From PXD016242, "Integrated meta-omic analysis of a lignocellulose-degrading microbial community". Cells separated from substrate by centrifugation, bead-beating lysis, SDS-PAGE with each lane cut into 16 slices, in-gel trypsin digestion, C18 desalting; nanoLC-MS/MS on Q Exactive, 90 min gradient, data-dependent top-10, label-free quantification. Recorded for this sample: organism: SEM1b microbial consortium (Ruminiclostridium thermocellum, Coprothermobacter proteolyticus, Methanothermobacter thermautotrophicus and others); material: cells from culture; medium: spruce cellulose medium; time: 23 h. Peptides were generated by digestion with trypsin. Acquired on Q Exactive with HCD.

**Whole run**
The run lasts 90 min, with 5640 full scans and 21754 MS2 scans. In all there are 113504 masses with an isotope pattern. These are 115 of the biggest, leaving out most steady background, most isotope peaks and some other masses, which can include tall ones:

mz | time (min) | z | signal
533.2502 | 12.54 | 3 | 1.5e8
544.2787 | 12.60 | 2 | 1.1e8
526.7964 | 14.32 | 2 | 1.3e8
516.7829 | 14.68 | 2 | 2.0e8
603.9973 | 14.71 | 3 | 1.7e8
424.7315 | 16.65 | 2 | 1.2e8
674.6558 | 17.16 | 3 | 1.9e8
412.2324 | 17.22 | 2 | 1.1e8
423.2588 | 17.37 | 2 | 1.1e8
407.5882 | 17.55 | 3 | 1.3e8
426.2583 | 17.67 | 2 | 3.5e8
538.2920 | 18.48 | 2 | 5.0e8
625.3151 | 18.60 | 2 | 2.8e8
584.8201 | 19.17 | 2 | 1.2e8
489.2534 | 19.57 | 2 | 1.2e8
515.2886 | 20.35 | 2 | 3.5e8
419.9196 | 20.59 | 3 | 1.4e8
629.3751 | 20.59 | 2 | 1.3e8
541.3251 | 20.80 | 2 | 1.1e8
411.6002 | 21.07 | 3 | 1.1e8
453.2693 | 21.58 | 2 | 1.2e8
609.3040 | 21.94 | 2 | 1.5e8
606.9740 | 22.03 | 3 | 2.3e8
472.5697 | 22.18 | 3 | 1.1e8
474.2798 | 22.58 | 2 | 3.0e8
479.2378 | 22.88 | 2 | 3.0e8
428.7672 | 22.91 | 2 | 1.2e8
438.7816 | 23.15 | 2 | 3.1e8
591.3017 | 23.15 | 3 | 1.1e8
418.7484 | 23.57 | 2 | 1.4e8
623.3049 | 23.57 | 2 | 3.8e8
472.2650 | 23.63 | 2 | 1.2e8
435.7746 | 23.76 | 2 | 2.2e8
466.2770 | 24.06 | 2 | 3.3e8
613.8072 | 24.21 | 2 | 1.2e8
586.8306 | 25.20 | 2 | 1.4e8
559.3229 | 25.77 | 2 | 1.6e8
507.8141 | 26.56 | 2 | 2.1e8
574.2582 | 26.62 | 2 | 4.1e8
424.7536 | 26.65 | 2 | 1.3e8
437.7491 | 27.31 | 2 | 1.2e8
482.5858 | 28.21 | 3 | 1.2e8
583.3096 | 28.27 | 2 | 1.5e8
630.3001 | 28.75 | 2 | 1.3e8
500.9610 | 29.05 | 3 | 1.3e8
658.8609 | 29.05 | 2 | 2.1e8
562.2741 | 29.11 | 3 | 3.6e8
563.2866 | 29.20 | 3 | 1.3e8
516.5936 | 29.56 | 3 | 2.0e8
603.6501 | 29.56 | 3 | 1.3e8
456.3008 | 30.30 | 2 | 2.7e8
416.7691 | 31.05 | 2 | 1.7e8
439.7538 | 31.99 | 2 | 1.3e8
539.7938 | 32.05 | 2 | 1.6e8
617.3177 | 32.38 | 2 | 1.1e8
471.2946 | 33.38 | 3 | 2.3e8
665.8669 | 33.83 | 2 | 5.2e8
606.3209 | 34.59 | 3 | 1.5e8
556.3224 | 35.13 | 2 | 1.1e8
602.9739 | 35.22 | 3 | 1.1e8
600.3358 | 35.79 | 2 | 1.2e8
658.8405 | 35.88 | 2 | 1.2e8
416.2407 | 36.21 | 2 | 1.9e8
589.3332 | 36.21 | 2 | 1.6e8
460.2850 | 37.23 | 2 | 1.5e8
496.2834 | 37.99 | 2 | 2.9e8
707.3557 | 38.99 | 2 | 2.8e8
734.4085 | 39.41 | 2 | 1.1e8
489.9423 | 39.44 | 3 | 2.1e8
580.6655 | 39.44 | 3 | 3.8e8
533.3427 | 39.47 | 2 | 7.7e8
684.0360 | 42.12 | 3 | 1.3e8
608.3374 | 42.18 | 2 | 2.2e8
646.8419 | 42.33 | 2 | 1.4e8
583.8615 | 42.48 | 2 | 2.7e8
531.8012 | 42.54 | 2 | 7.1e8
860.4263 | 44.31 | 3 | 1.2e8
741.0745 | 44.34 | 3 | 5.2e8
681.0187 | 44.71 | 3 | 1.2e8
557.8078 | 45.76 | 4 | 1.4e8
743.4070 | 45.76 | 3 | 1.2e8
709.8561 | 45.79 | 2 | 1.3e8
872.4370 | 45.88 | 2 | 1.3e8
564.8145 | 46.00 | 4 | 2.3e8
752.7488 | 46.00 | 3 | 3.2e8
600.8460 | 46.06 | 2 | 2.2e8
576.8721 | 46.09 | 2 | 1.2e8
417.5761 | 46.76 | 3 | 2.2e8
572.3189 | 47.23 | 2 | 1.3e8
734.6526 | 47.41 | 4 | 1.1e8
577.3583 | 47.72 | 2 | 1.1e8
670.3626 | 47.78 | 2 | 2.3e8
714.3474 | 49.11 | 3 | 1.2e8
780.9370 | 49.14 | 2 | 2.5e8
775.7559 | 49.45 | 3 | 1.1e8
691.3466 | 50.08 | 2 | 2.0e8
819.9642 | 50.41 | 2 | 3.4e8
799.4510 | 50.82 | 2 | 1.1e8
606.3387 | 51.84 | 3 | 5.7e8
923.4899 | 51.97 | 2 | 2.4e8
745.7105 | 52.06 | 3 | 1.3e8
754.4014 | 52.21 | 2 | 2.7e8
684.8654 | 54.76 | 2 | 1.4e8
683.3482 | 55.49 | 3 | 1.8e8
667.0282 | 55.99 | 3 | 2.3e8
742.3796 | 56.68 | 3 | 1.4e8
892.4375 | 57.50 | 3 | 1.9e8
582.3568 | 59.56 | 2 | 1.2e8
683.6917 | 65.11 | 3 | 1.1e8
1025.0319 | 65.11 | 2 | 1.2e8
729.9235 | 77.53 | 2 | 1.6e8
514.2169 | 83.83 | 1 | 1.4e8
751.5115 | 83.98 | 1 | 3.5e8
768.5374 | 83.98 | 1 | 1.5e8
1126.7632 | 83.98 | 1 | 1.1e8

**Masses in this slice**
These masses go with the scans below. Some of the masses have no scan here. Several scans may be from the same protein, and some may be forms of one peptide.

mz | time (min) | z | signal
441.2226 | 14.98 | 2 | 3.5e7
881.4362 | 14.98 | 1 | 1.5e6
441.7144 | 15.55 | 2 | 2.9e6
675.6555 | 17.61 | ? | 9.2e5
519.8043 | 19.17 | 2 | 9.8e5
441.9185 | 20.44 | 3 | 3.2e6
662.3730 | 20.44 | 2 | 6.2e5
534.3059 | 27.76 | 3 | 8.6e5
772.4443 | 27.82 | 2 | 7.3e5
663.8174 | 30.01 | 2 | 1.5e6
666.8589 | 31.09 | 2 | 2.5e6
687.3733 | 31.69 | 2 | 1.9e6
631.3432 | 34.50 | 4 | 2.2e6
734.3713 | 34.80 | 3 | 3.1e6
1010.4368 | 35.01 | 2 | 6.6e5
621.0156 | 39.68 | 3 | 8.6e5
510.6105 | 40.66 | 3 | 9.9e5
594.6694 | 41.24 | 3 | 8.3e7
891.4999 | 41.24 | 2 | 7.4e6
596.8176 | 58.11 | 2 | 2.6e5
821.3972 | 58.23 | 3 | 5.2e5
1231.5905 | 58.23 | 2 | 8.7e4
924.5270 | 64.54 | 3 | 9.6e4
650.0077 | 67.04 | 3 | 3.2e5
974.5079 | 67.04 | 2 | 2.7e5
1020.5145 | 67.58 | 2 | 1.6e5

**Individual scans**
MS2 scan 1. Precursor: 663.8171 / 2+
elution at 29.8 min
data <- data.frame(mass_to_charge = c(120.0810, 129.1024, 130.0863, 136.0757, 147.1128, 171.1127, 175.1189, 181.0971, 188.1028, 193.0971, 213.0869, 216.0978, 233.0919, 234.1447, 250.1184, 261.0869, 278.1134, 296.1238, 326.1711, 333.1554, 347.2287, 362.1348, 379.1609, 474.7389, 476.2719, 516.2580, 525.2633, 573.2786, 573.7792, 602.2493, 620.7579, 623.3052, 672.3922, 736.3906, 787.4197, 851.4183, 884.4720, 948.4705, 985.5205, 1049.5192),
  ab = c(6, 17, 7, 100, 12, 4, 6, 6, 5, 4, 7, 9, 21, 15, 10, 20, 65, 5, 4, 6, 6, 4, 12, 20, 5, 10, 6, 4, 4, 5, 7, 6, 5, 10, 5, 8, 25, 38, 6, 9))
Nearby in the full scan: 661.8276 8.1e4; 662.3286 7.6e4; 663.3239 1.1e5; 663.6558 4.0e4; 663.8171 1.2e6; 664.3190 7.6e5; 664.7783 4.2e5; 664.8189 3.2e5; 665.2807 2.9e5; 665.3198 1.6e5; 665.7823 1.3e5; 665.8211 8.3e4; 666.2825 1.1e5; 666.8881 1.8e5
Fragment assignments:
- 147.1128: y1 +K
- 234.1447: y2 +S
- 347.2287: y3 +L
- 476.2719: y4 +E
- 623.3052: y5 +M(+15.99)
- 736.3906: y6 +L
- 851.4183: y7 +D
- 948.4705: y8 +P
- 474.7389: y8(2+)
- 1049.5192: y9 +T
- 525.2633: y9(2+)
- 278.1134: b2 +YN
- 379.1609: b3 +T
- 129.1024: y1-H2O
- 130.0863: y1-NH3
- 672.3922: y6-CH4SO
- 787.4197: y7-CH4SO
- 884.4720: y8-CH4SO
- 985.5205: y9-CH4SO
- 516.2580: y9-H2O(2+)
- 573.2786: y10-H2O(2+)
- 261.0869: b2-NH3
- 362.1348: b3-NH3
- 250.1184: a2
- 188.1028: internal-NT-CO
- 213.0869: internal-PD
- 216.0978: internal-NT
- 326.1711: internal-PDL
- 602.2493: internal-PDLM(+15.99)E
- 136.0757: imm. Y
- 573.7792: y10-H2O(2+)+i
What it could be:
* YNTPDLM(+15.99)ELSK | 99%

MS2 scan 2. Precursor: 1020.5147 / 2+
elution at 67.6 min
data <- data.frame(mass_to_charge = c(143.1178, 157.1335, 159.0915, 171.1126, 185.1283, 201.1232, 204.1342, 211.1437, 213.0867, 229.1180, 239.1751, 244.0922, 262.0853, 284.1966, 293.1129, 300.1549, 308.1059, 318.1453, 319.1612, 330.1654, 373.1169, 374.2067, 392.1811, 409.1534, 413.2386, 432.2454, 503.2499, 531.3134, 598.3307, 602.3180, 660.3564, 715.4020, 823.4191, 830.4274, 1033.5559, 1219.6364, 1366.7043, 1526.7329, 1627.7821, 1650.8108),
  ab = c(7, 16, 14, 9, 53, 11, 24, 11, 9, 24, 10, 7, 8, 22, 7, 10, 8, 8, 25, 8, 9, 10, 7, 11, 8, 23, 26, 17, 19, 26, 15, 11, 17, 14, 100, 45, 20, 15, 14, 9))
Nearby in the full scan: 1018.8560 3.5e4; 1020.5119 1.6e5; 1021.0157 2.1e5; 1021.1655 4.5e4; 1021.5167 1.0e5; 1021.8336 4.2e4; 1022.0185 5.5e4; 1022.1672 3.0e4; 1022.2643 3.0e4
Fragment assignments:
- 204.1342: y2 +GK
- 319.1612: y3 +D
- 432.2454: y4 +I
- 531.3134: y5 +V
- 660.3564: y6 +E
- 823.4191: y7 +Y
- 1033.5559: y9 +PL
- 1219.6364: y10 +W
- 1366.7043: y11 +F
- 1526.7329: y12 +C(+57.02)
- 1627.7821: y13 +T
- 185.1283: b2 +LA
- 284.1966: b3 +V
- 413.2386: b4 +E
- 157.1335: a2
- 143.1178: internal-AV-CO
- 171.1126: internal-AV
- 201.1232: internal-VE-CO
- 211.1437: internal-PL
- 229.1180: internal-VE
- 262.0853: internal-TC(+57.02)
- 293.1129: internal-YE
- 300.1549: internal-AVE
- 308.1059: internal-C(+57.02)F
- 330.1654: internal-VET
- 374.2067: internal-PLY
- 392.1811: internal-YEV
- 409.1534: internal-TC(+57.02)F
- 503.2499: internal-PLYE
- 602.3180: internal-PLYEV
- 715.4020: internal-PLYEVI
- 159.0915: imm. W
What it could be:
* LAVETC(+57.02)FWPLYEVIDGK | 99%

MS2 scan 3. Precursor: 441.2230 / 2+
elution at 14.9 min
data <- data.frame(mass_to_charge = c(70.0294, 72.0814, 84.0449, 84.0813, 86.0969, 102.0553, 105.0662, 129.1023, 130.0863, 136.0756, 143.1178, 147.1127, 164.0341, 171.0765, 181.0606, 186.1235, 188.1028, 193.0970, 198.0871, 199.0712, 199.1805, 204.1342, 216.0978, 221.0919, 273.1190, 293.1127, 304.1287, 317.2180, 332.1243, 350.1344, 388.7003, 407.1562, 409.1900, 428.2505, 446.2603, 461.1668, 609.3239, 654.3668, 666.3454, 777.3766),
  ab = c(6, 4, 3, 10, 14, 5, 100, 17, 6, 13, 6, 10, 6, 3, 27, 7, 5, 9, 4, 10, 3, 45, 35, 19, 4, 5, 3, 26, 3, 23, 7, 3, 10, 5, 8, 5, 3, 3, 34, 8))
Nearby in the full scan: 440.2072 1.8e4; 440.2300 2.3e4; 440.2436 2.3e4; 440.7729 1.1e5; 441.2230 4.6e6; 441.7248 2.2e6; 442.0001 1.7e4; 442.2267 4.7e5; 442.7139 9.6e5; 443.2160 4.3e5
Fragment assignments:
- 147.1127: y1 +K
- 204.1342: y2 +G
- 317.2180: y3 +I
- 446.2603: y4 +E
- 609.3239: y5 +Y
- 666.3454: y6 +G
- 216.0978: b2 +SQ
- 273.1190: b3 +G
- 129.1023: y1-H2O
- 130.0863: y1-NH3
- 186.1235: y2-H2O
- 428.2505: y4-H2O
- 777.3766: y7-NH3
- 388.7003: y7-H2O(2+)
- 198.0871: b2-H2O
- 199.0712: b2-NH3
- 188.1028: a2
- 193.0970: internal-GY-CO
- 221.0919: internal-GY
- 293.1127: internal-YE
- 332.1243: internal-GYE-H2O
- 350.1344: internal-GYE
- 84.0449: imm. E-H2O
- 84.0813: imm. K-NH3
- 86.0969: imm. L/I
- 102.0553: imm. E
- 136.0756: imm. Y
What it could be:
* SQGYEIGK | 95%

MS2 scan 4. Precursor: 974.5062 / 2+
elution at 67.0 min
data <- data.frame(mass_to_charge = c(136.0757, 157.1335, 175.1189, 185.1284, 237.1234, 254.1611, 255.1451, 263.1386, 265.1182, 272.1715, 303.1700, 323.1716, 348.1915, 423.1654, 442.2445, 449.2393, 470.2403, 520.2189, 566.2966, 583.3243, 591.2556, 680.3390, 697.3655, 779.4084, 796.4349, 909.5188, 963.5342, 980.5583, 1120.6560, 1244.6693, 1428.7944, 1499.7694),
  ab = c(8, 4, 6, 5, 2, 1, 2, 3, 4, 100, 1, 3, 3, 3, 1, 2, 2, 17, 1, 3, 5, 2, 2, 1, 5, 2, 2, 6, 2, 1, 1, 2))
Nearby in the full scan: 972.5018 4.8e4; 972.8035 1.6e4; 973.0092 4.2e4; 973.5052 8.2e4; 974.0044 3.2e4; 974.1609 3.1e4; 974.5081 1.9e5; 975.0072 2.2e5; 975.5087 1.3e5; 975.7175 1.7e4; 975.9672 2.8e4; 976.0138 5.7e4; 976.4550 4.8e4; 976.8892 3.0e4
Fragment assignments:
- 175.1189: y1 +R
- 272.1715: y2 +P
- 423.1654: y3 +C(+47.98)
- 520.2189: y4 +P
- 591.2556: y5 +A
- 1499.7694: y14
- 185.1284: b2 +AI
- 348.1915: b3 +Y
- 449.2393: b4 +T
- 1244.6693: b12
- 1428.7944: b14 +LA
- 254.1611: y2-H2O
- 255.1451: y2-NH3
- 157.1335: a2
- 237.1234: internal-YT-CO
- 265.1182: internal-YT
- 323.1716: internal-PGPA
- 470.2403: internal-PGPAF
- 583.3243: internal-PGPAFL
- 136.0757: imm. Y
What it could be:
* AIYTPGPAFLNVLAPC(+47.98)PR | 90%

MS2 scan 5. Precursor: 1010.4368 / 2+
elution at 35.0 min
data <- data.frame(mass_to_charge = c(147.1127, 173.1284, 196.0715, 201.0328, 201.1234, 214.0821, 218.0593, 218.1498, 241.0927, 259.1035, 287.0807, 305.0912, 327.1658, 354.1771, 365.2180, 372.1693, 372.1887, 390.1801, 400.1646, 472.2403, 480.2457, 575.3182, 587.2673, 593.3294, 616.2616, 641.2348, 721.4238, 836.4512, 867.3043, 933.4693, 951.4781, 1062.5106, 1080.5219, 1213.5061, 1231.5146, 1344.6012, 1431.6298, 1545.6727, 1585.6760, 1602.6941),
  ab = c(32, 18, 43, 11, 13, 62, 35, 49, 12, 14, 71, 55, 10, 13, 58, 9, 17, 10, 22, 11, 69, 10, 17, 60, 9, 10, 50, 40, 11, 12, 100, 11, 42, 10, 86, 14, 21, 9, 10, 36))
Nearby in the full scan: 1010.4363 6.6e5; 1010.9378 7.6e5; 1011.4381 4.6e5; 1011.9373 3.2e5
Fragment assignments: nothing assigned
What it could be: unidentified

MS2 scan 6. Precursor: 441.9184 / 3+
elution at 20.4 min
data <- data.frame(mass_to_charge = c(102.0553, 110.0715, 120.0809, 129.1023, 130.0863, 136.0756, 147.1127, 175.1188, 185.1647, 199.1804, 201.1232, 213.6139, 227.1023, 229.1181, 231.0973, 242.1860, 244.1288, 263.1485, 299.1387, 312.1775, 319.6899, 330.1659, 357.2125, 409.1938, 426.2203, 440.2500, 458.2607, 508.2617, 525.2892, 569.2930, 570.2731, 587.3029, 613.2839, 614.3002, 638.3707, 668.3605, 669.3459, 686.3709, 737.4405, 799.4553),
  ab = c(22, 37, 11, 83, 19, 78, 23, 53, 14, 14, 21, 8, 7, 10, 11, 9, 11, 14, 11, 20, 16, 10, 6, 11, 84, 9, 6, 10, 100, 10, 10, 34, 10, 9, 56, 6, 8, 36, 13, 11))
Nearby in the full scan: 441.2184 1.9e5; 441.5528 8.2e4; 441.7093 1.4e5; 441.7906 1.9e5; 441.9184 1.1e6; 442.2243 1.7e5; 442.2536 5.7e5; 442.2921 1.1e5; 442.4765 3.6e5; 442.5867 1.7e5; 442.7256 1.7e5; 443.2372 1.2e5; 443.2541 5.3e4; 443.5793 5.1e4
Fragment assignments:
- 175.1188: y1 +R
- 312.1775: y2 +H
- 426.2203: y3 +N
- 213.6139: y3(2+)
- 525.2892: y4 +V
- 263.1485: y4(2+)
- 638.3707: y5 +L
- 319.6899: y5(2+)
- 737.4405: y6 +V
- 244.1288: b2 +KD
- 357.2125: b3 +L
- 458.2607: b4 +T
- 587.3029: b5 +E
- 686.3709: b6 +V
- 799.4553: b7 +L
- 409.1938: y3-NH3
- 508.2617: y4-NH3
- 227.1023: b2-NH3
- 440.2500: b4-H2O
- 569.2930: b5-H2O
- 570.2731: b5-NH3
- 668.3605: b6-H2O
- 669.3459: b6-NH3
- 201.1232: internal-DL-CO
- 229.1181: internal-DL
- 231.0973: internal-TE
- 330.1659: internal-DLT
- 102.0553: imm. E
- 110.0715: imm. H
What it could be:
* KDLTEVLVNHR | 99%

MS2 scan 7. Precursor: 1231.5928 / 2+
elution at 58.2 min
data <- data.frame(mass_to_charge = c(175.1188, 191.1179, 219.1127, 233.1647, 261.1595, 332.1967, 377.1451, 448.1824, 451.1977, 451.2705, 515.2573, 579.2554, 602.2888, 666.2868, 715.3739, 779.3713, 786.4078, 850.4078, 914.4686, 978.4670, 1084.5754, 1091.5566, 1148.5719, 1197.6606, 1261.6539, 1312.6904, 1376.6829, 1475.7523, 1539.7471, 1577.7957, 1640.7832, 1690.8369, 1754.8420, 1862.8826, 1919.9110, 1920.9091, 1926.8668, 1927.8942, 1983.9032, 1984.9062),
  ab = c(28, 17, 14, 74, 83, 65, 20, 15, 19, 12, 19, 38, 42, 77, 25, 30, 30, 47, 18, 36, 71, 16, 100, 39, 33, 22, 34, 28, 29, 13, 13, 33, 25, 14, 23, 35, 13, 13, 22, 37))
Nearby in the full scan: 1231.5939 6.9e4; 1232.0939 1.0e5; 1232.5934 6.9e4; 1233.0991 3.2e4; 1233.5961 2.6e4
Fragment assignments:
- 175.1188: y1 +R
- 451.1977: y3 +M(+15.99)E
- 579.2554: y5 +GA
- 666.2868: y6 +S
- 779.3713: y7 +L
- 850.4078: y8 +A
- 978.4670: y9 +Q
- 1091.5566: y10 +L
- 1148.5719: y11 +G
- 1261.6539: y12 +I
- 1376.6829: y13 +D
- 1539.7471: y14 +Y
- 1640.7832: y15 +T
- 1754.8420: y17 +GG
- 1983.9032: y20 +GGD
- 261.1595: b2 +FI
- 332.1967: b3 +A
- 515.2573: y5-CH4SO
- 602.2888: y6-CH4SO
- 715.3739: y7-CH4SO
- 786.4078: y8-CH4SO
- 914.4686: y9-CH4SO
- 1084.5754: y11-CH4SO
- 1197.6606: y12-CH4SO
- 1312.6904: y13-CH4SO
- 1475.7523: y14-CH4SO
- 1690.8369: y17-CH4SO
- 1862.8826: y19-CH4SO
- 1919.9110: y20-CH4SO
- 233.1647: a2
- 191.1179: internal-AF-CO
- 219.1127: internal-AF
- 377.1451: internal-FGGD
- 1920.9091: y20-CH4SO+i
- 1984.9062: y20+i
What it could be:
* FIAFGGDGGTYDIGLQALSGAM(+15.99)ER | 99%

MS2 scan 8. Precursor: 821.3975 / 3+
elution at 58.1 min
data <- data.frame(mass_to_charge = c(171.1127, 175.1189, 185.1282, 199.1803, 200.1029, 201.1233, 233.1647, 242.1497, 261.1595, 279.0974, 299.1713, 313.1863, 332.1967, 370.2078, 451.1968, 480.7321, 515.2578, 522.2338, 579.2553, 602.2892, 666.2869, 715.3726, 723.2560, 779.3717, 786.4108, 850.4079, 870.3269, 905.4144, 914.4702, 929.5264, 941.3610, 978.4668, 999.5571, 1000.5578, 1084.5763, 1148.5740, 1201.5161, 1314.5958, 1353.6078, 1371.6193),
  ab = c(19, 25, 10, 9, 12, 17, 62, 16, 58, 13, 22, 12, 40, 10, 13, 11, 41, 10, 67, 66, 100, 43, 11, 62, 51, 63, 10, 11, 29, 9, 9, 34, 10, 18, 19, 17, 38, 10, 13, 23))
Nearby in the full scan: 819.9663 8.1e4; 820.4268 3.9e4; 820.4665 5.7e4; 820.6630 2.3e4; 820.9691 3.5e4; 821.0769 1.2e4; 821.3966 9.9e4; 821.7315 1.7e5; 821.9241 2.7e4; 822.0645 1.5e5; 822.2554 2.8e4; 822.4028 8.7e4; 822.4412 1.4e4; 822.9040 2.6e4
The same neutral mass as scan 7, in a different charge state and at about the same time. Recurring here: that scan's y1, y3, y5, y6, y7, y8, y9 and y11.
Fragment assignments:
- 175.1189: y1 +R
- 451.1968: y3 +M(+15.99)E
- 522.2338: y4 +A
- 579.2553: y5 +G
- 666.2869: y6 +S
- 779.3717: y7 +L
- 850.4079: y8 +A
- 978.4668: y9 +Q
- 1148.5740: y11 +GL
- 261.1595: b2 +FI
- 332.1967: b3 +A
- 1201.5161: b12
- 1314.5958: b13 +I
- 1371.6193: b14 +G
- 515.2578: y5-CH4SO
- 602.2892: y6-CH4SO
- 715.3726: y7-CH4SO
- 786.4108: y8-CH4SO
- 914.4702: y9-CH4SO
- 480.7321: y9-H2O(2+)
- 1084.5763: y11-CH4SO
- 905.4144: b10-H2O
- 1353.6078: b14-H2O
- 233.1647: a2
- 171.1127: internal-IG
- 185.1282: internal-IA
- 200.1029: internal-QA
- 201.1233: internal-LS
- 242.1497: internal-LQ
- 279.0974: internal-YD
- 299.1713: internal-GLQ
- 313.1863: internal-LQA
- 370.2078: internal-GLQA
What it could be:
* FIAFGGDGGTYDIGLQALSGAM(+15.99)ER | 99%

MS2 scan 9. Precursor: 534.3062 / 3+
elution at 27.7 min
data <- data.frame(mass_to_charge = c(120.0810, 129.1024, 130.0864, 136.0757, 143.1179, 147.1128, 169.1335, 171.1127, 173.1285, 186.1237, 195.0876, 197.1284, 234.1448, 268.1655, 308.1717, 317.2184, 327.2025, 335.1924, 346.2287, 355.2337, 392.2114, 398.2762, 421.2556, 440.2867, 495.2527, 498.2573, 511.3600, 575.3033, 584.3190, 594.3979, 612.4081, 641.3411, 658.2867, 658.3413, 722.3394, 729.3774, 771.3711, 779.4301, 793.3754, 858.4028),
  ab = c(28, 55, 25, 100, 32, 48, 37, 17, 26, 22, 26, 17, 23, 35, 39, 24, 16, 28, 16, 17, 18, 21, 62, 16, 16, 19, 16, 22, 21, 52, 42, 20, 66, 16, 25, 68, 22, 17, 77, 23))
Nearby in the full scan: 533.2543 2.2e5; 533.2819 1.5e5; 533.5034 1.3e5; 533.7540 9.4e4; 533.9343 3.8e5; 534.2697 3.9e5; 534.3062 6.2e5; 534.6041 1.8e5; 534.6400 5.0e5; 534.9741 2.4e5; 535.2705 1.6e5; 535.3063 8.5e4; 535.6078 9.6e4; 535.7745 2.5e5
Fragment assignments:
- 147.1128: y1 +K
- 317.2184: y3 +GL
- 575.3033: y5 +EE
- 722.3394: y6 +M(+15.99)
- 793.3754: y7 +A
- 495.2527: y9(2+) +PV
- 398.2762: b3 +(+57.02)-VKL
- 511.3600: b4 +I
- 612.4081: b5 +T
- 355.2337: b6(2+) +P
- 440.2867: b8(2+) +VA
- 130.0864: y1-NH3
- 658.3413: y6-CH4SO
- 729.3774: y7-CH4SO
- 268.1655: b2-NH3
- 594.3979: b5-H2O
- 346.2287: b6-H2O(2+)
- 129.1024: a1
What it could be:
* (+57.02)-VKLITPVAM(+15.99)EEGLK | 40%
* VK(+57.02)LITPVAM(+15.99)EEGLK | 35%

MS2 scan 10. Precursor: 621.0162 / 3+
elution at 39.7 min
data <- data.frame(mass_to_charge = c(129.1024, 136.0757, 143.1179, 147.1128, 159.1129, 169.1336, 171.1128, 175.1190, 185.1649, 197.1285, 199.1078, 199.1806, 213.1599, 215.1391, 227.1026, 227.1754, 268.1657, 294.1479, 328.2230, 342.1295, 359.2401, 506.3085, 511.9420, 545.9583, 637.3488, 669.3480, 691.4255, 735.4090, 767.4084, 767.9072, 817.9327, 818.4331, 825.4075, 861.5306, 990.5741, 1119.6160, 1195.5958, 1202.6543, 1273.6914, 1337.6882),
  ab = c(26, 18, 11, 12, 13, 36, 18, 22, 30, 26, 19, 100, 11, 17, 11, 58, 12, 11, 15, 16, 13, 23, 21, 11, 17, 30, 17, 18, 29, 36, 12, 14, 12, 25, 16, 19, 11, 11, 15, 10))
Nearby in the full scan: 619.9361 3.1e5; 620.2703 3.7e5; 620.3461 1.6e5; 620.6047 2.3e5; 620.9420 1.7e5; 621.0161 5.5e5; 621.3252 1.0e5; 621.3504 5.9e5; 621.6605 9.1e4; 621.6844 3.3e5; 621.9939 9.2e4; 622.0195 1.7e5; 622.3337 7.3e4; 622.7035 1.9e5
Fragment assignments:
- 175.1190: y1 +R
- 359.2401: y3 +AI
- 506.3085: y4 +F
- 691.4255: y5 +K(+57.02)
- 861.5306: y7 +GL
- 990.5741: y8 +E
- 1119.6160: y9 +E
- 1337.6882: y11 +AM(+15.99)
- 669.3480: y11(2+)
- 767.4084: y13(2+) +PV
- 511.9420: y13(3+)
- 817.9327: y14(2+) +T
- 227.1754: b2 +LI
- 328.2230: b3 +T
- 1202.6543: y10-CH4SO
- 1273.6914: y11-CH4SO
- 637.3488: y11-CH4SO(2+)
- 735.4090: y13-CH4SO(2+)
- 199.1806: a2
- 143.1179: internal-VA-CO
- 169.1336: internal-PV-CO
- 171.1128: internal-VA
- 197.1285: internal-PV
- 199.1078: internal-TP
- 215.1391: internal-IT
- 268.1657: internal-PVA
- 767.9072: y13(2+)+i
- 818.4331: y14(2+)+i
What it could be:
* LITPVAM(+15.99)EEGLK(+57.02)FAIR | 90%

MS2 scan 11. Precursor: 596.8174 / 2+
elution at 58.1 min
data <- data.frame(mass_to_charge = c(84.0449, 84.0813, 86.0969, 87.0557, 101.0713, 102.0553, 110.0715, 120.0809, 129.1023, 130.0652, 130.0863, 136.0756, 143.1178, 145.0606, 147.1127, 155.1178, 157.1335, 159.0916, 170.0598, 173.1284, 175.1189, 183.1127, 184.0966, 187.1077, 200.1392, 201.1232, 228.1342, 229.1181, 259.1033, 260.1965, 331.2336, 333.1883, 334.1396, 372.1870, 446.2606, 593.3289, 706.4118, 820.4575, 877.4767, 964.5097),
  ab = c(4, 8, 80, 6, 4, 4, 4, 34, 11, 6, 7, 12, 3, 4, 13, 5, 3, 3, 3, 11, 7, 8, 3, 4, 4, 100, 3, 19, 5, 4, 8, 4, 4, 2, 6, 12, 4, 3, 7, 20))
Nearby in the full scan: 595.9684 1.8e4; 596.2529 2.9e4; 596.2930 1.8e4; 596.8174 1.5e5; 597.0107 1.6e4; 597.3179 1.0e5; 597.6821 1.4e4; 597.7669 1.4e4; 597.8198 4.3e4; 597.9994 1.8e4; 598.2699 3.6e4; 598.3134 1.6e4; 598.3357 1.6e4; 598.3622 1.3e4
Fragment assignments: nothing assigned
What it could be: none found

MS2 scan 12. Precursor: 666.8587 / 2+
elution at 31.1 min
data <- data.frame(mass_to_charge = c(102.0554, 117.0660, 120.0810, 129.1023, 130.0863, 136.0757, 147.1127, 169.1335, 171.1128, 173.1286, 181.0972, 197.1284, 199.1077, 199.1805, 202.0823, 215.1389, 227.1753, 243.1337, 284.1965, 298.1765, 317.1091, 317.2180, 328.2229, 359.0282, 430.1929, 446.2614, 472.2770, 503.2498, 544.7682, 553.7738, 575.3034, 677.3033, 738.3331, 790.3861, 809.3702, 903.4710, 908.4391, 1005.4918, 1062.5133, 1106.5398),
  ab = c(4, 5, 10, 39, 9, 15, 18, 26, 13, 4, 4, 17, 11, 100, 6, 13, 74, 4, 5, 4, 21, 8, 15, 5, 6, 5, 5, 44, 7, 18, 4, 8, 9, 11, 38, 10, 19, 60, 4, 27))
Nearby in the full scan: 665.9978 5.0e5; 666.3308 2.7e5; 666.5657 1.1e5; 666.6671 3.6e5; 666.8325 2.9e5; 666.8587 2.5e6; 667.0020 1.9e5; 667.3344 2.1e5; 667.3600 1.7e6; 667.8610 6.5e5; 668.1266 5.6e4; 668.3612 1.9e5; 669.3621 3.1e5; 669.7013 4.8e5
Against scan 10, this peptide measures about 528.32 Da lighter. The peaks in common include that scan's b2 and b3. Shifted by that mass, divided by the ion's charge: scan 10's y11 to 809.3702 (y7 here), y13(2+) to 503.2498 (y9(2+) here), y14(2+) to 553.7738 (y10(2+) here).
Fragment assignments:
- 147.1127: y1 +K
- 317.2180: y3 +GL
- 446.2614: y4 +E
- 575.3034: y5 +E
- 738.3331: y6 +M(+31.99)
- 809.3702: y7 +A
- 908.4391: y8 +V
- 1005.4918: y9 +P
- 503.2498: y9(2+)
- 1106.5398: y10 +T
- 553.7738: y10(2+)
- 227.1753: b2 +LI
- 328.2229: b3 +T
- 129.1023: y1-H2O
- 130.0863: y1-NH3
- 544.7682: y10-H2O(2+)
- 199.1805: a2
- 169.1335: internal-PV-CO
- 171.1128: internal-VA
- 181.0972: internal-TP-H2O
- 197.1284: internal-PV
- 199.1077: internal-TP
- 215.1389: internal-IT
- 298.1765: internal-TPV
- 102.0554: imm. E
What it could be:
* LITPVAM(+31.99)EEGLK | 90%

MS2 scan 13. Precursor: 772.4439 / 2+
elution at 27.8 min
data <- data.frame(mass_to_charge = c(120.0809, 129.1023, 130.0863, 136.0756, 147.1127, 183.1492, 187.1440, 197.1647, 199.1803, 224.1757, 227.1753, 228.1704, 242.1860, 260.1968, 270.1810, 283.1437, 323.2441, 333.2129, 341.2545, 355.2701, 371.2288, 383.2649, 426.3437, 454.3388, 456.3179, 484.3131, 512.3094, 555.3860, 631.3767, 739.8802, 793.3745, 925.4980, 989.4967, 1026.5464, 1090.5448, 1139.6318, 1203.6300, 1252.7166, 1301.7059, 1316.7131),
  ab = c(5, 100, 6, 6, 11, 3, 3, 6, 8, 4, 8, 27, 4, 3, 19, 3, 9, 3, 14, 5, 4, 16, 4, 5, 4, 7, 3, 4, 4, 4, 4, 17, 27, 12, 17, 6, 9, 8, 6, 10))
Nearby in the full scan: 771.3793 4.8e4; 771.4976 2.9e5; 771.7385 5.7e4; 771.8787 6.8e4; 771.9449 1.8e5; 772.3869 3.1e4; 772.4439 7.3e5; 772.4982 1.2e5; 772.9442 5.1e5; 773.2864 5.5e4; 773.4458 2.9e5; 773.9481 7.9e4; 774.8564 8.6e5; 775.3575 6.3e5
Fragment assignments:
- 147.1127: y1 +K
- 260.1968: y2 +L
- 793.3745: y7
- 989.4967: y9 +PV
- 1090.5448: y10 +T
- 1203.6300: y11 +I
- 1316.7131: y12 +L
- 228.1704: b2 +VK
- 341.2545: b3 +L
- 454.3388: b4 +I
- 555.3860: b5 +T
- 129.1023: y1-H2O
- 130.0863: y1-NH3
- 242.1860: y2-H2O
- 925.4980: y9-CH4SO
- 1026.5464: y10-CH4SO
- 1139.6318: y11-CH4SO
- 1252.7166: y12-CH4SO
- 323.2441: b3-H2O
- 426.3437: a4
- 355.2701: internal-KLI
- 456.3179: internal-KLIT
What it could be:
* VKLITPVAM(+15.99)EEGLK | 99%

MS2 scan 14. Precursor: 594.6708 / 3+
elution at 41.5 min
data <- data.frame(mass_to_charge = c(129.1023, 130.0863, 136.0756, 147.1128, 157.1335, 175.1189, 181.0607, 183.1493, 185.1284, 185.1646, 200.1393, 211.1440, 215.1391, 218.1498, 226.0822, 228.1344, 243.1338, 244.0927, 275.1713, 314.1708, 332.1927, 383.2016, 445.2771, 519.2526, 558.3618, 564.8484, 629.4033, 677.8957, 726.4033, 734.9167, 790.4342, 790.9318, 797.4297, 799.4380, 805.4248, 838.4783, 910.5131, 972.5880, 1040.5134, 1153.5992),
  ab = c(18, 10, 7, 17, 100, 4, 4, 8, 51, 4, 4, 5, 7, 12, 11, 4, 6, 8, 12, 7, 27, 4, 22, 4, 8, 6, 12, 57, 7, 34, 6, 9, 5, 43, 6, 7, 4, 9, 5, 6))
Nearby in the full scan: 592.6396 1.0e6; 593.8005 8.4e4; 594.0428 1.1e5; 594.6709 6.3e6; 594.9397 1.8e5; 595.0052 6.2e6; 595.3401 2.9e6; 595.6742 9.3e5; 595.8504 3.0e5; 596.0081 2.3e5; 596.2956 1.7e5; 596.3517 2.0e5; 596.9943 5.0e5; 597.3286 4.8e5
Fragment assignments:
- 147.1128: y1 +K
- 218.1498: y2 +A
- 275.1713: y3 +G
- 332.1927: y4 +G
- 445.2771: y5 +L
- 558.3618: y6 +I
- 629.4033: y7 +A
- 972.5880: y10 +PFV
- 564.8484: y11(2+) +R
- 677.8957: y13(2+) +PE
- 734.9167: y14(2+) +N
- 799.4380: y15(2+) +E
- 185.1284: b2 +AL
- 314.1708: b3 +E
- 1153.5992: b10
- 129.1023: y1-H2O
- 130.0863: y1-NH3
- 200.1393: y2-H2O
- 726.4033: y14-NH3(2+)
- 790.4342: y15-H2O(2+)
- 790.9318: y15-NH3(2+)
- 519.2526: b9-NH3(2+)
- 157.1335: a2
- 215.1391: internal-LE-CO
- 226.0822: internal-EN-H2O
- 228.1344: internal-LGG
- 243.1338: internal-LE
- 244.0927: internal-EN
- 383.2016: internal-PER
What it could be:
* ALENPERPFVAILGGAK | 99%

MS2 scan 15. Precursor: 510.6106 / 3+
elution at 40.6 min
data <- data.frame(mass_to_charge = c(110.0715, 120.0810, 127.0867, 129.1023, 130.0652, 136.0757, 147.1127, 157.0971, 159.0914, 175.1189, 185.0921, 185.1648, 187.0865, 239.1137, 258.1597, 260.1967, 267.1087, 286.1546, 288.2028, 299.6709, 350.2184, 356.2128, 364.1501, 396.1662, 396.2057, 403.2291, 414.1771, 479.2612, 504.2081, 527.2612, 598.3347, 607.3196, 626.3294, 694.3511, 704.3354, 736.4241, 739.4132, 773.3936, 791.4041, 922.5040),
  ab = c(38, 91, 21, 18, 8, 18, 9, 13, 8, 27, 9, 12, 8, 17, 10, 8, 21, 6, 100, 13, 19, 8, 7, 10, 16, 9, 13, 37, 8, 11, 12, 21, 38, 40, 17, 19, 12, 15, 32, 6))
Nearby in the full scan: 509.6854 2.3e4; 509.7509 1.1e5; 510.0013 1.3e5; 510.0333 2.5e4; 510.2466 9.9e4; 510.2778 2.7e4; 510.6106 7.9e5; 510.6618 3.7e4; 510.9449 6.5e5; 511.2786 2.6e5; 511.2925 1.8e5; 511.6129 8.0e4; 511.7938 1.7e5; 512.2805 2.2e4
Fragment assignments:
- 175.1189: y1 +R
- 288.2028: y2 +I
- 403.2291: y3 +D
- 607.3196: y5 +GF
- 694.3511: y6 +S
- 791.4041: y7 +P
- 396.2057: y7(2+)
- 350.2184: b3 +VIH
- 479.2612: b4 +E
- 626.3294: b5 +F
- 739.4132: b6 +I
- 773.3936: y7-H2O
- 185.1648: a2
- 598.3347: a5
- 157.0971: internal-PS-CO
- 185.0921: internal-PS
- 239.1137: internal-HE-CO
- 267.1087: internal-HE
- 396.1662: internal-HEF-H2O
- 414.1771: internal-HEF
- 504.2081: internal-PSGFD
- 527.2612: internal-IHEF
- 110.0715: imm. H
- 120.0810: imm. F
What it could be:
* VIHEFIPSGFDIR | 99%

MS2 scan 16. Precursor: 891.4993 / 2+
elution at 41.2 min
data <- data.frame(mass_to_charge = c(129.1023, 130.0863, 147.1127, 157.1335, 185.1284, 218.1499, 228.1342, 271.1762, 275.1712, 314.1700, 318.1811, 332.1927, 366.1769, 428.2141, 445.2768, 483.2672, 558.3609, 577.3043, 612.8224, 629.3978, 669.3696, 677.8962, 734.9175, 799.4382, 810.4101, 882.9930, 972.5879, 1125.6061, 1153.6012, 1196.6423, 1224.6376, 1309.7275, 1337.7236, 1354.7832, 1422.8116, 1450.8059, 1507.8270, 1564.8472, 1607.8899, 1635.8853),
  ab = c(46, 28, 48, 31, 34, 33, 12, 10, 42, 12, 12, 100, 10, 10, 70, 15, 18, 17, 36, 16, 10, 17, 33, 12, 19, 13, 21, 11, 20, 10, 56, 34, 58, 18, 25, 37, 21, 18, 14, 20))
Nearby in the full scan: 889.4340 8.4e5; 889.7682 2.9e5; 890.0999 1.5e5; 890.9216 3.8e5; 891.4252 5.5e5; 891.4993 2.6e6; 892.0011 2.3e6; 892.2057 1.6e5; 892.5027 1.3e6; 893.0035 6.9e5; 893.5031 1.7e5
Same neutral mass as scan 14, in a different charge state and at about the same time. Recurring here: that scan's y4, y5, y6, y7, y10, y13(2+), y14(2+) and y15(2+).
Fragment assignments:
- 147.1127: y1 +K
- 218.1499: y2 +A
- 275.1712: y3 +G
- 332.1927: y4 +G
- 445.2768: y5 +L
- 558.3609: y6 +I
- 629.3978: y7 +A
- 972.5879: y10 +PFV
- 1354.7832: y13 +PER
- 677.8962: y13(2+)
- 734.9175: y14(2+) +N
- 799.4382: y15(2+) +E
- 185.1284: b2 +AL
- 314.1700: b3 +E
- 428.2141: b4 +N
- 810.4101: b7 +PER
- 1153.6012: b10 +PFV
- 577.3043: b10(2+)
- 1224.6376: b11 +A
- 612.8224: b11(2+)
- 1337.7236: b12 +I
- 669.3696: b12(2+)
- 1450.8059: b13 +L
- 1507.8270: b14 +G
- 1564.8472: b15 +G
- 1635.8853: b16 +A
- 129.1023: y1-H2O
- 130.0863: y1-NH3
- 157.1335: a2
- 1125.6061: a10
- 1196.6423: a11
- 1309.7275: a12
- 1422.8116: a13
- 1607.8899: a16
- 882.9930: prec-NH3(2+)
- 228.1342: internal-LGG
- 318.1811: internal-FVA
What it could be:
* ALENPERPFVAILGGAK | 99%

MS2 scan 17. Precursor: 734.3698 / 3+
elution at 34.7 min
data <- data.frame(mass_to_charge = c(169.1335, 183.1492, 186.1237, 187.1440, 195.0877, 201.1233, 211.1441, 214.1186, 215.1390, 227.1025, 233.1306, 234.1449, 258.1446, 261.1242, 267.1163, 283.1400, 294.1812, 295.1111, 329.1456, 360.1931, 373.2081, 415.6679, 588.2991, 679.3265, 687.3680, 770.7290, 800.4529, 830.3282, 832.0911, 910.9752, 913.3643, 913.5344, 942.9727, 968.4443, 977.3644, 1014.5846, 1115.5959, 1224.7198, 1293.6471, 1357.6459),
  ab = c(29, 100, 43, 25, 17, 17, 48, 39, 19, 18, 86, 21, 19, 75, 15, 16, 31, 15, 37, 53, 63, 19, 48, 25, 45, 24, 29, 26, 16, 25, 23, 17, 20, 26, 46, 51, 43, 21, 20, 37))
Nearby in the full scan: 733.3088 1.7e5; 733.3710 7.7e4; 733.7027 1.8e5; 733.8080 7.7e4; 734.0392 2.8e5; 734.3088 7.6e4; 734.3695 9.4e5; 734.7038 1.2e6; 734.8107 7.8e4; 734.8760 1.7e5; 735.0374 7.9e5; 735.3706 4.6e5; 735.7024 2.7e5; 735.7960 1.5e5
Fragment assignments:
- 1357.6459: y11
- 679.3265: y11(2+)
- 211.1441: b2 +IP
- 258.1446: y2-H2O
- 1293.6471: y11-CH4SO
- 183.1492: a2
What it could be:
* IPYVAQTAPFGNM(+15.99)KDLYEK | 60%

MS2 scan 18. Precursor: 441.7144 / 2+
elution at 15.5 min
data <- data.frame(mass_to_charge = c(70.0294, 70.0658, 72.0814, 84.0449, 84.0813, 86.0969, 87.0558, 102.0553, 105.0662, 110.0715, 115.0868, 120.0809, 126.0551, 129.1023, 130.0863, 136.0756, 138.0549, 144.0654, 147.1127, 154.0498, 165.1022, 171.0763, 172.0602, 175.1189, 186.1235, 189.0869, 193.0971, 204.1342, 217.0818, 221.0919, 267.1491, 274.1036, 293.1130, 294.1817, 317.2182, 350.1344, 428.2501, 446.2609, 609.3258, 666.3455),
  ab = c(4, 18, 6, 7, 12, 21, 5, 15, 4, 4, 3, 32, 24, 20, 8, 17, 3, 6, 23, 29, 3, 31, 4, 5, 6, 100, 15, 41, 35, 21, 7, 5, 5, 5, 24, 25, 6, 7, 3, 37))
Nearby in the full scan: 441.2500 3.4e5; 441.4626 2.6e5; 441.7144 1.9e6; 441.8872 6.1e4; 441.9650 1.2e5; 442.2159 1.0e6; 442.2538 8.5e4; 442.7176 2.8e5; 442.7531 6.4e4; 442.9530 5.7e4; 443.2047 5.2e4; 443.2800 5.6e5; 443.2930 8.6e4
Compared with scan 3, the neutral mass is about 0.98 Da heavier. Shared peaks include scan 3's y1, y2, y3, y4, y5 and y6. Shifted by that mass: scan 3's b2 to 217.0818, b3 to 274.1036.
Fragment assignments:
- 147.1127: y1 +K
- 204.1342: y2 +G
- 317.2182: y3 +I
- 446.2609: y4 +E
- 609.3258: y5 +Y
- 666.3455: y6 +G
- 217.0818: b2 +SQ(+0.98)
- 274.1036: b3 +G
- 129.1023: y1-H2O
- 130.0863: y1-NH3
- 186.1235: y2-H2O
- 428.2501: y4-H2O
- 189.0869: a2
- 193.0971: internal-GY-CO
- 221.0919: internal-GY
- 293.1130: internal-YE
- 350.1344: internal-Q(+0.98)GY
- 84.0449: imm. E-H2O
- 84.0813: imm. K-NH3
- 86.0969: imm. L/I
- 102.0553: imm. E
- 136.0756: imm. Y
What it could be:
* SQ(+0.98)GYEIGK | 98%

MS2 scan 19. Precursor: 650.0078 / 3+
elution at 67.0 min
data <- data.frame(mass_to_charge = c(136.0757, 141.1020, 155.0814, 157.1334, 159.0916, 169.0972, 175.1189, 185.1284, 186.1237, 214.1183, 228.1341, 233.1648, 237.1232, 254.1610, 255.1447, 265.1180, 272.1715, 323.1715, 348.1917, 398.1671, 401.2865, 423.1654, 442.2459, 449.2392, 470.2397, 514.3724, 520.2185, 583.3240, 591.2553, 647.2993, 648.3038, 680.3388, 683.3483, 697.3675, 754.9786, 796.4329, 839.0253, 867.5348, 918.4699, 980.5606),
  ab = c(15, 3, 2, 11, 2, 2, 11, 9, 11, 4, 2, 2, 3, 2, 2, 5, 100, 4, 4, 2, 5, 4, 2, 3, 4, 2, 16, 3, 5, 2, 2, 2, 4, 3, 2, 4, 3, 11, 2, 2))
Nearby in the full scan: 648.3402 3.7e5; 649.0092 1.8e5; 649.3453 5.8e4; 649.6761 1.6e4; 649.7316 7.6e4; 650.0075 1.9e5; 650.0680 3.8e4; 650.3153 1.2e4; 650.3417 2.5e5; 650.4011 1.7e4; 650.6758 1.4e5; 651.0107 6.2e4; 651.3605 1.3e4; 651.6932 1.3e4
The same neutral mass as scan 4, in a different charge state and at about the same time. Recurring here: that scan's b2, b3, b4, y1, y2, y3, y4 and y5.
Fragment assignments:
- 175.1189: y1 +R
- 272.1715: y2 +P
- 423.1654: y3 +C(+47.98)
- 520.2185: y4 +P
- 591.2553: y5 +A
- 185.1284: b2 +AI
- 348.1917: b3 +Y
- 449.2392: b4 +T
- 918.4699: b9
- 254.1610: y2-H2O
- 255.1447: y2-NH3
- 157.1334: a2
- 141.1020: internal-PA-CO
- 155.0814: internal-PG
- 169.0972: internal-PA
- 186.1237: internal-NV-CO
- 214.1183: internal-NV
- 228.1341: internal-LN
- 237.1232: internal-YT-CO
- 265.1180: internal-YT
- 323.1715: internal-PGPA
- 470.2397: internal-PGPAF
- 583.3240: internal-PGPAFL
- 136.0757: imm. Y
What it could be:
* AIYTPGPAFLNVLAPC(+47.98)PR | 90%

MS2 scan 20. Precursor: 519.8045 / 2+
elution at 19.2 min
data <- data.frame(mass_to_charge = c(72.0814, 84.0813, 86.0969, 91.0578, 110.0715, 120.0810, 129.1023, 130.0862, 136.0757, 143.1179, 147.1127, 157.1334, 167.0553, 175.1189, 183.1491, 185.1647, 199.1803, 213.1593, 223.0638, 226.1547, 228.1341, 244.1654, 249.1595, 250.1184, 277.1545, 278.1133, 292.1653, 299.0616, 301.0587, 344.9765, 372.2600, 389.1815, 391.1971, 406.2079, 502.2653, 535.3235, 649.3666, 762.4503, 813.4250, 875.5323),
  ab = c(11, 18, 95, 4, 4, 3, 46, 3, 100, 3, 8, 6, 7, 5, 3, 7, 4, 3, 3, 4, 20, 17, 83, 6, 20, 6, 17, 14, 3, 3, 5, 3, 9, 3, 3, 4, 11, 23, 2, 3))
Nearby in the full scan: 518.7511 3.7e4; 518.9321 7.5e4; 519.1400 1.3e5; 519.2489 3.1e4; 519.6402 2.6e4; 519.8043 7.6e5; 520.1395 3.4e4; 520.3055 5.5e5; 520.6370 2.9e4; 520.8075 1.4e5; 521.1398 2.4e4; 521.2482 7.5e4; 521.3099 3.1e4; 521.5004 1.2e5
Fragment assignments:
- 147.1127: y1 +K
- 244.1654: y2 +P
- 372.2600: y3 +K
- 535.3235: y4 +Y
- 649.3666: y5 +N
- 762.4503: y6 +I
- 875.5323: y7 +I
- 277.1545: b2 +YI
- 129.1023: y1-H2O
- 130.0862: y1-NH3
- 226.1547: y2-H2O
- 249.1595: a2
- 228.1341: internal-IN
- 250.1184: internal-NY-CO
- 278.1133: internal-NY
- 292.1653: internal-YK
- 391.1971: internal-INY
- 406.2079: internal-NYK
- 84.0813: imm. K-NH3
- 86.0969: imm. L/I
- 136.0757: imm. Y
What it could be:
* YIINYKPK | 99%

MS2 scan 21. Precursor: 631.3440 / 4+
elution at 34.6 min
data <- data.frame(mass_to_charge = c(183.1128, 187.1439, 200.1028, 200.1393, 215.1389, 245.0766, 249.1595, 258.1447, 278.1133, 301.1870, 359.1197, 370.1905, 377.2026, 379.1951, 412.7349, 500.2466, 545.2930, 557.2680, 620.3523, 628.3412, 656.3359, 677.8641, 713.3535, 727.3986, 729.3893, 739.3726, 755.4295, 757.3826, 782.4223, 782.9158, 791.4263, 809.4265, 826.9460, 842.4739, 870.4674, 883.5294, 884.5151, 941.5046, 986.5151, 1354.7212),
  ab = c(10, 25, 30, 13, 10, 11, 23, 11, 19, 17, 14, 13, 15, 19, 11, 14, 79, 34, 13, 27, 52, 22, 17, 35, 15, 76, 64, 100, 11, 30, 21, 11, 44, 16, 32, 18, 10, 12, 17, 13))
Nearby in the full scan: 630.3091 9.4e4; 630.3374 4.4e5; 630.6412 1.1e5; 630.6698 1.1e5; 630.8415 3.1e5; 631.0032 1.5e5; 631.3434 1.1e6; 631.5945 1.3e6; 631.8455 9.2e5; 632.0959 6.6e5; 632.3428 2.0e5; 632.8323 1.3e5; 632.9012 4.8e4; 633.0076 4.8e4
Fragment assignments: nothing assigned
What it could be: unknown

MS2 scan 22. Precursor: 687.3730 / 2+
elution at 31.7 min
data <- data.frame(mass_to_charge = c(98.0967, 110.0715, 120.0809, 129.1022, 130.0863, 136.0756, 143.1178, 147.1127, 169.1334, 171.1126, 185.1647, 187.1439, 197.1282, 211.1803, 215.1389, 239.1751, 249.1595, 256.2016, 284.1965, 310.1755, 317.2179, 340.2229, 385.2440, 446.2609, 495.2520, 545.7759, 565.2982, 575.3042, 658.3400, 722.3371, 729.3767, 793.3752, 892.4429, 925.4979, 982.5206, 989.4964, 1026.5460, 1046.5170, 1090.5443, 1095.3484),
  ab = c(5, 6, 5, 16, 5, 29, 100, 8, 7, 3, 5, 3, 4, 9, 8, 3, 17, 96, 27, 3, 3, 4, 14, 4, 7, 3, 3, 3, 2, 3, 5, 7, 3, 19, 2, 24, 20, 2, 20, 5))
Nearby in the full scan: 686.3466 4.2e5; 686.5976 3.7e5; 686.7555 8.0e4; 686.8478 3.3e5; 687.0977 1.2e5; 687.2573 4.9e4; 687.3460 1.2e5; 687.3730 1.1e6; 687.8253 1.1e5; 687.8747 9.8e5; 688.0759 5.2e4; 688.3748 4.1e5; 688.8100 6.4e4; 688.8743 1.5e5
Against scan 13, this peptide measures about 170.14 Da lighter. Recurring here: that scan's y1, y7, y9 and y10. Moved by the same mass: that scan's b3 to 171.1126 (b1 here), b4 to 284.1965 (b2 here), b5 to 385.2440 (b3 here).
Fragment assignments:
- 147.1127: y1 +K
- 317.2179: y3 +GL
- 446.2609: y4 +E
- 575.3042: y5 +E
- 722.3371: y6 +M(+15.99)
- 793.3752: y7 +A
- 892.4429: y8 +V
- 989.4964: y9 +P
- 495.2520: y9(2+)
- 1090.5443: y10 +T
- 545.7759: y10(2+)
- 171.1126: b1 +(+57.02)-L
- 284.1965: b2 +I
- 385.2440: b3 +T
- 129.1022: y1-H2O
- 130.0863: y1-NH3
- 658.3400: y6-CH4SO
- 729.3767: y7-CH4SO
- 925.4979: y9-CH4SO
- 1026.5460: y10-CH4SO
- 143.1178: a1
- 256.2016: a2
- 169.1334: internal-PV-CO
- 187.1439: internal-IT-CO
- 197.1282: internal-PV
- 215.1389: internal-IT
What it could be:
* (+57.02)-LITPVAM(+15.99)EEGLK | 85%

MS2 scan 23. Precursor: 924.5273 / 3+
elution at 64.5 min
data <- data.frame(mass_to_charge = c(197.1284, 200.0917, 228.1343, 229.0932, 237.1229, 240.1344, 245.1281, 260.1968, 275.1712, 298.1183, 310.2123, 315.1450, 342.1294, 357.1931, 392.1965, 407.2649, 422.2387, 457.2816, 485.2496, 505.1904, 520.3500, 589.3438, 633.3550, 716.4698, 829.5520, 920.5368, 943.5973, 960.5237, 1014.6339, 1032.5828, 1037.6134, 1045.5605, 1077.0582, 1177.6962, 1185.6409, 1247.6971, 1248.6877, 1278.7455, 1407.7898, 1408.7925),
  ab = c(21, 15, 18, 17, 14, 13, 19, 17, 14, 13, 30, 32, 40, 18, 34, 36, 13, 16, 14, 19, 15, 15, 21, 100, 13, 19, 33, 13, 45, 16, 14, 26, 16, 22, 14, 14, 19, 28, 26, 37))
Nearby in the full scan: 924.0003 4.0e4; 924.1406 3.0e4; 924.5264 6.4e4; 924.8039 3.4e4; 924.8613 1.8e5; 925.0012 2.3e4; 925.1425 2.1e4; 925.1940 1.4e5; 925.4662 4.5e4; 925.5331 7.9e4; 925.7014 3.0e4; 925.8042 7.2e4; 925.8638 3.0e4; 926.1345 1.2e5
Fragment assignments:
- 260.1968: y2 +LK
- 407.2649: y3 +F
- 520.3500: y4 +I
- 310.2123: y5(2+) +V
- 716.4698: y6 +P
- 829.5520: y7 +I
- 943.5973: y8 +N
- 1014.6339: y9 +A
- 1177.6962: y10 +Y
- 1278.7455: y11 +T
- 1407.7898: y12 +E
- 357.1931: b3 +GLW
- 485.2496: b4 +Q
- 1037.6134: b9
- 633.3550: b11(2+) +NN
- 1247.6971: b11-H2O
- 197.1284: internal-PV
- 228.1343: internal-LN
- 229.0932: internal-NN
- 315.1450: internal-WQ
- 457.2816: internal-PVIF
- 1408.7925: y12+i
What it could be:
* GLWQKPTLLNNVETYANIPVIFLK | 99%

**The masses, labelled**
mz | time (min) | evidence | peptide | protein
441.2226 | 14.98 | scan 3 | SQGYEIGK | pgk
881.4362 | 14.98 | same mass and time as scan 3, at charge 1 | SQGYEIGK | pgk
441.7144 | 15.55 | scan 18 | SQ(+0.98)GYEIGK | pgk
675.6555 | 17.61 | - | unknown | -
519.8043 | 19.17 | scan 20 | YIINYKPK | Thiamine pyrophosphate TPP-binding domain-containing protein (A3DI16)
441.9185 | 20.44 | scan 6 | KDLTEVLVNHR | Thiamine pyrophosphate TPP-binding domain-containing protein (A3DI16)
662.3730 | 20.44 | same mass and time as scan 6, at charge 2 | KDLTEVLVNHR | Thiamine pyrophosphate TPP-binding domain-containing protein (A3DI16)
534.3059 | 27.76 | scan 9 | (+57.02)-VKLITPVAM(+15.99)EEGLK (only a guess) | tuf, if the peptide is right
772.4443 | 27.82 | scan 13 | VKLITPVAM(+15.99)EEGLK | tuf
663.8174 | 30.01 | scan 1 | YNTPDLM(+15.99)ELSK | Thiamine pyrophosphate TPP-binding domain-containing protein (A3DI16)
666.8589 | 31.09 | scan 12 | LITPVAM(+31.99)EEGLK | tuf
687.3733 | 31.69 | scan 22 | (+57.02)-LITPVAM(+15.99)EEGLK | tuf
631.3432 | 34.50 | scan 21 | unknown | -
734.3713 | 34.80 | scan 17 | IPYVAQTAPFGNM(+15.99)KDLYEK (uncertain) | Thiamine pyrophosphate TPP-binding domain-containing protein (A3DI16), if the peptide is right
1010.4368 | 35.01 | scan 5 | unknown | -
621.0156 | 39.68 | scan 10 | LITPVAM(+15.99)EEGLK(+57.02)FAIR | tuf
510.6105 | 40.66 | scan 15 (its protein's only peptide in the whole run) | VIHEFIPSGFDIR | 3'-phosphate/5'-hydroxy nucleic acid ligase (A3DC10) (rests on one peptide)
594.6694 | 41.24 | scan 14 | ALENPERPFVAILGGAK | pgk
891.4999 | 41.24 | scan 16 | ALENPERPFVAILGGAK | pgk
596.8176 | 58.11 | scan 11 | unknown | -
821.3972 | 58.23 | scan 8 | FIAFGGDGGTYDIGLQALSGAM(+15.99)ER | Thiamine pyrophosphate TPP-binding domain-containing protein (A3DI16)
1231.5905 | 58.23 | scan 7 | FIAFGGDGGTYDIGLQALSGAM(+15.99)ER | Thiamine pyrophosphate TPP-binding domain-containing protein (A3DI16)
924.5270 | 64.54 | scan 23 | GLWQKPTLLNNVETYANIPVIFLK | nuoF2
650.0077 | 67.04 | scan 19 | AIYTPGPAFLNVLAPC(+47.98)PR | Thiamine pyrophosphate TPP-binding domain-containing protein (A3DI16)
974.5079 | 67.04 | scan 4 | AIYTPGPAFLNVLAPC(+47.98)PR | Thiamine pyrophosphate TPP-binding domain-containing protein (A3DI16)
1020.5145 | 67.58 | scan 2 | LAVETC(+57.02)FWPLYEVIDGK | Thiamine pyrophosphate TPP-binding domain-containing protein (A3DI16)

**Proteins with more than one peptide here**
- Scans 1, 2, 4, 6, 7, 8, 19 and 20: 6 peptides of Thiamine pyrophosphate TPP-binding domain-containing protein (Cthe_2393, A3DI16, Acetivibrio thermocellus). These scans cover residues 103-126, 174-184, 207-224 and 228-263 of its 311 residues. Scan 17 may belong here too.
- Scans 3, 14, 16 and 18: 2 peptides of Phosphoglycerate kinase (pgk, F4LQV0, Tepidanaerobacter acetatoxydans). These scans cover residues 182-198 and 229-236 of its 394 residues.
- Scans 10, 12, 13 and 22: 3 peptides of Elongation factor Tu (tuf, A3DJ00, Acetivibrio thermocellus). These scans cover residues 367-384 of its 400 residues. Scan 9 may belong here too.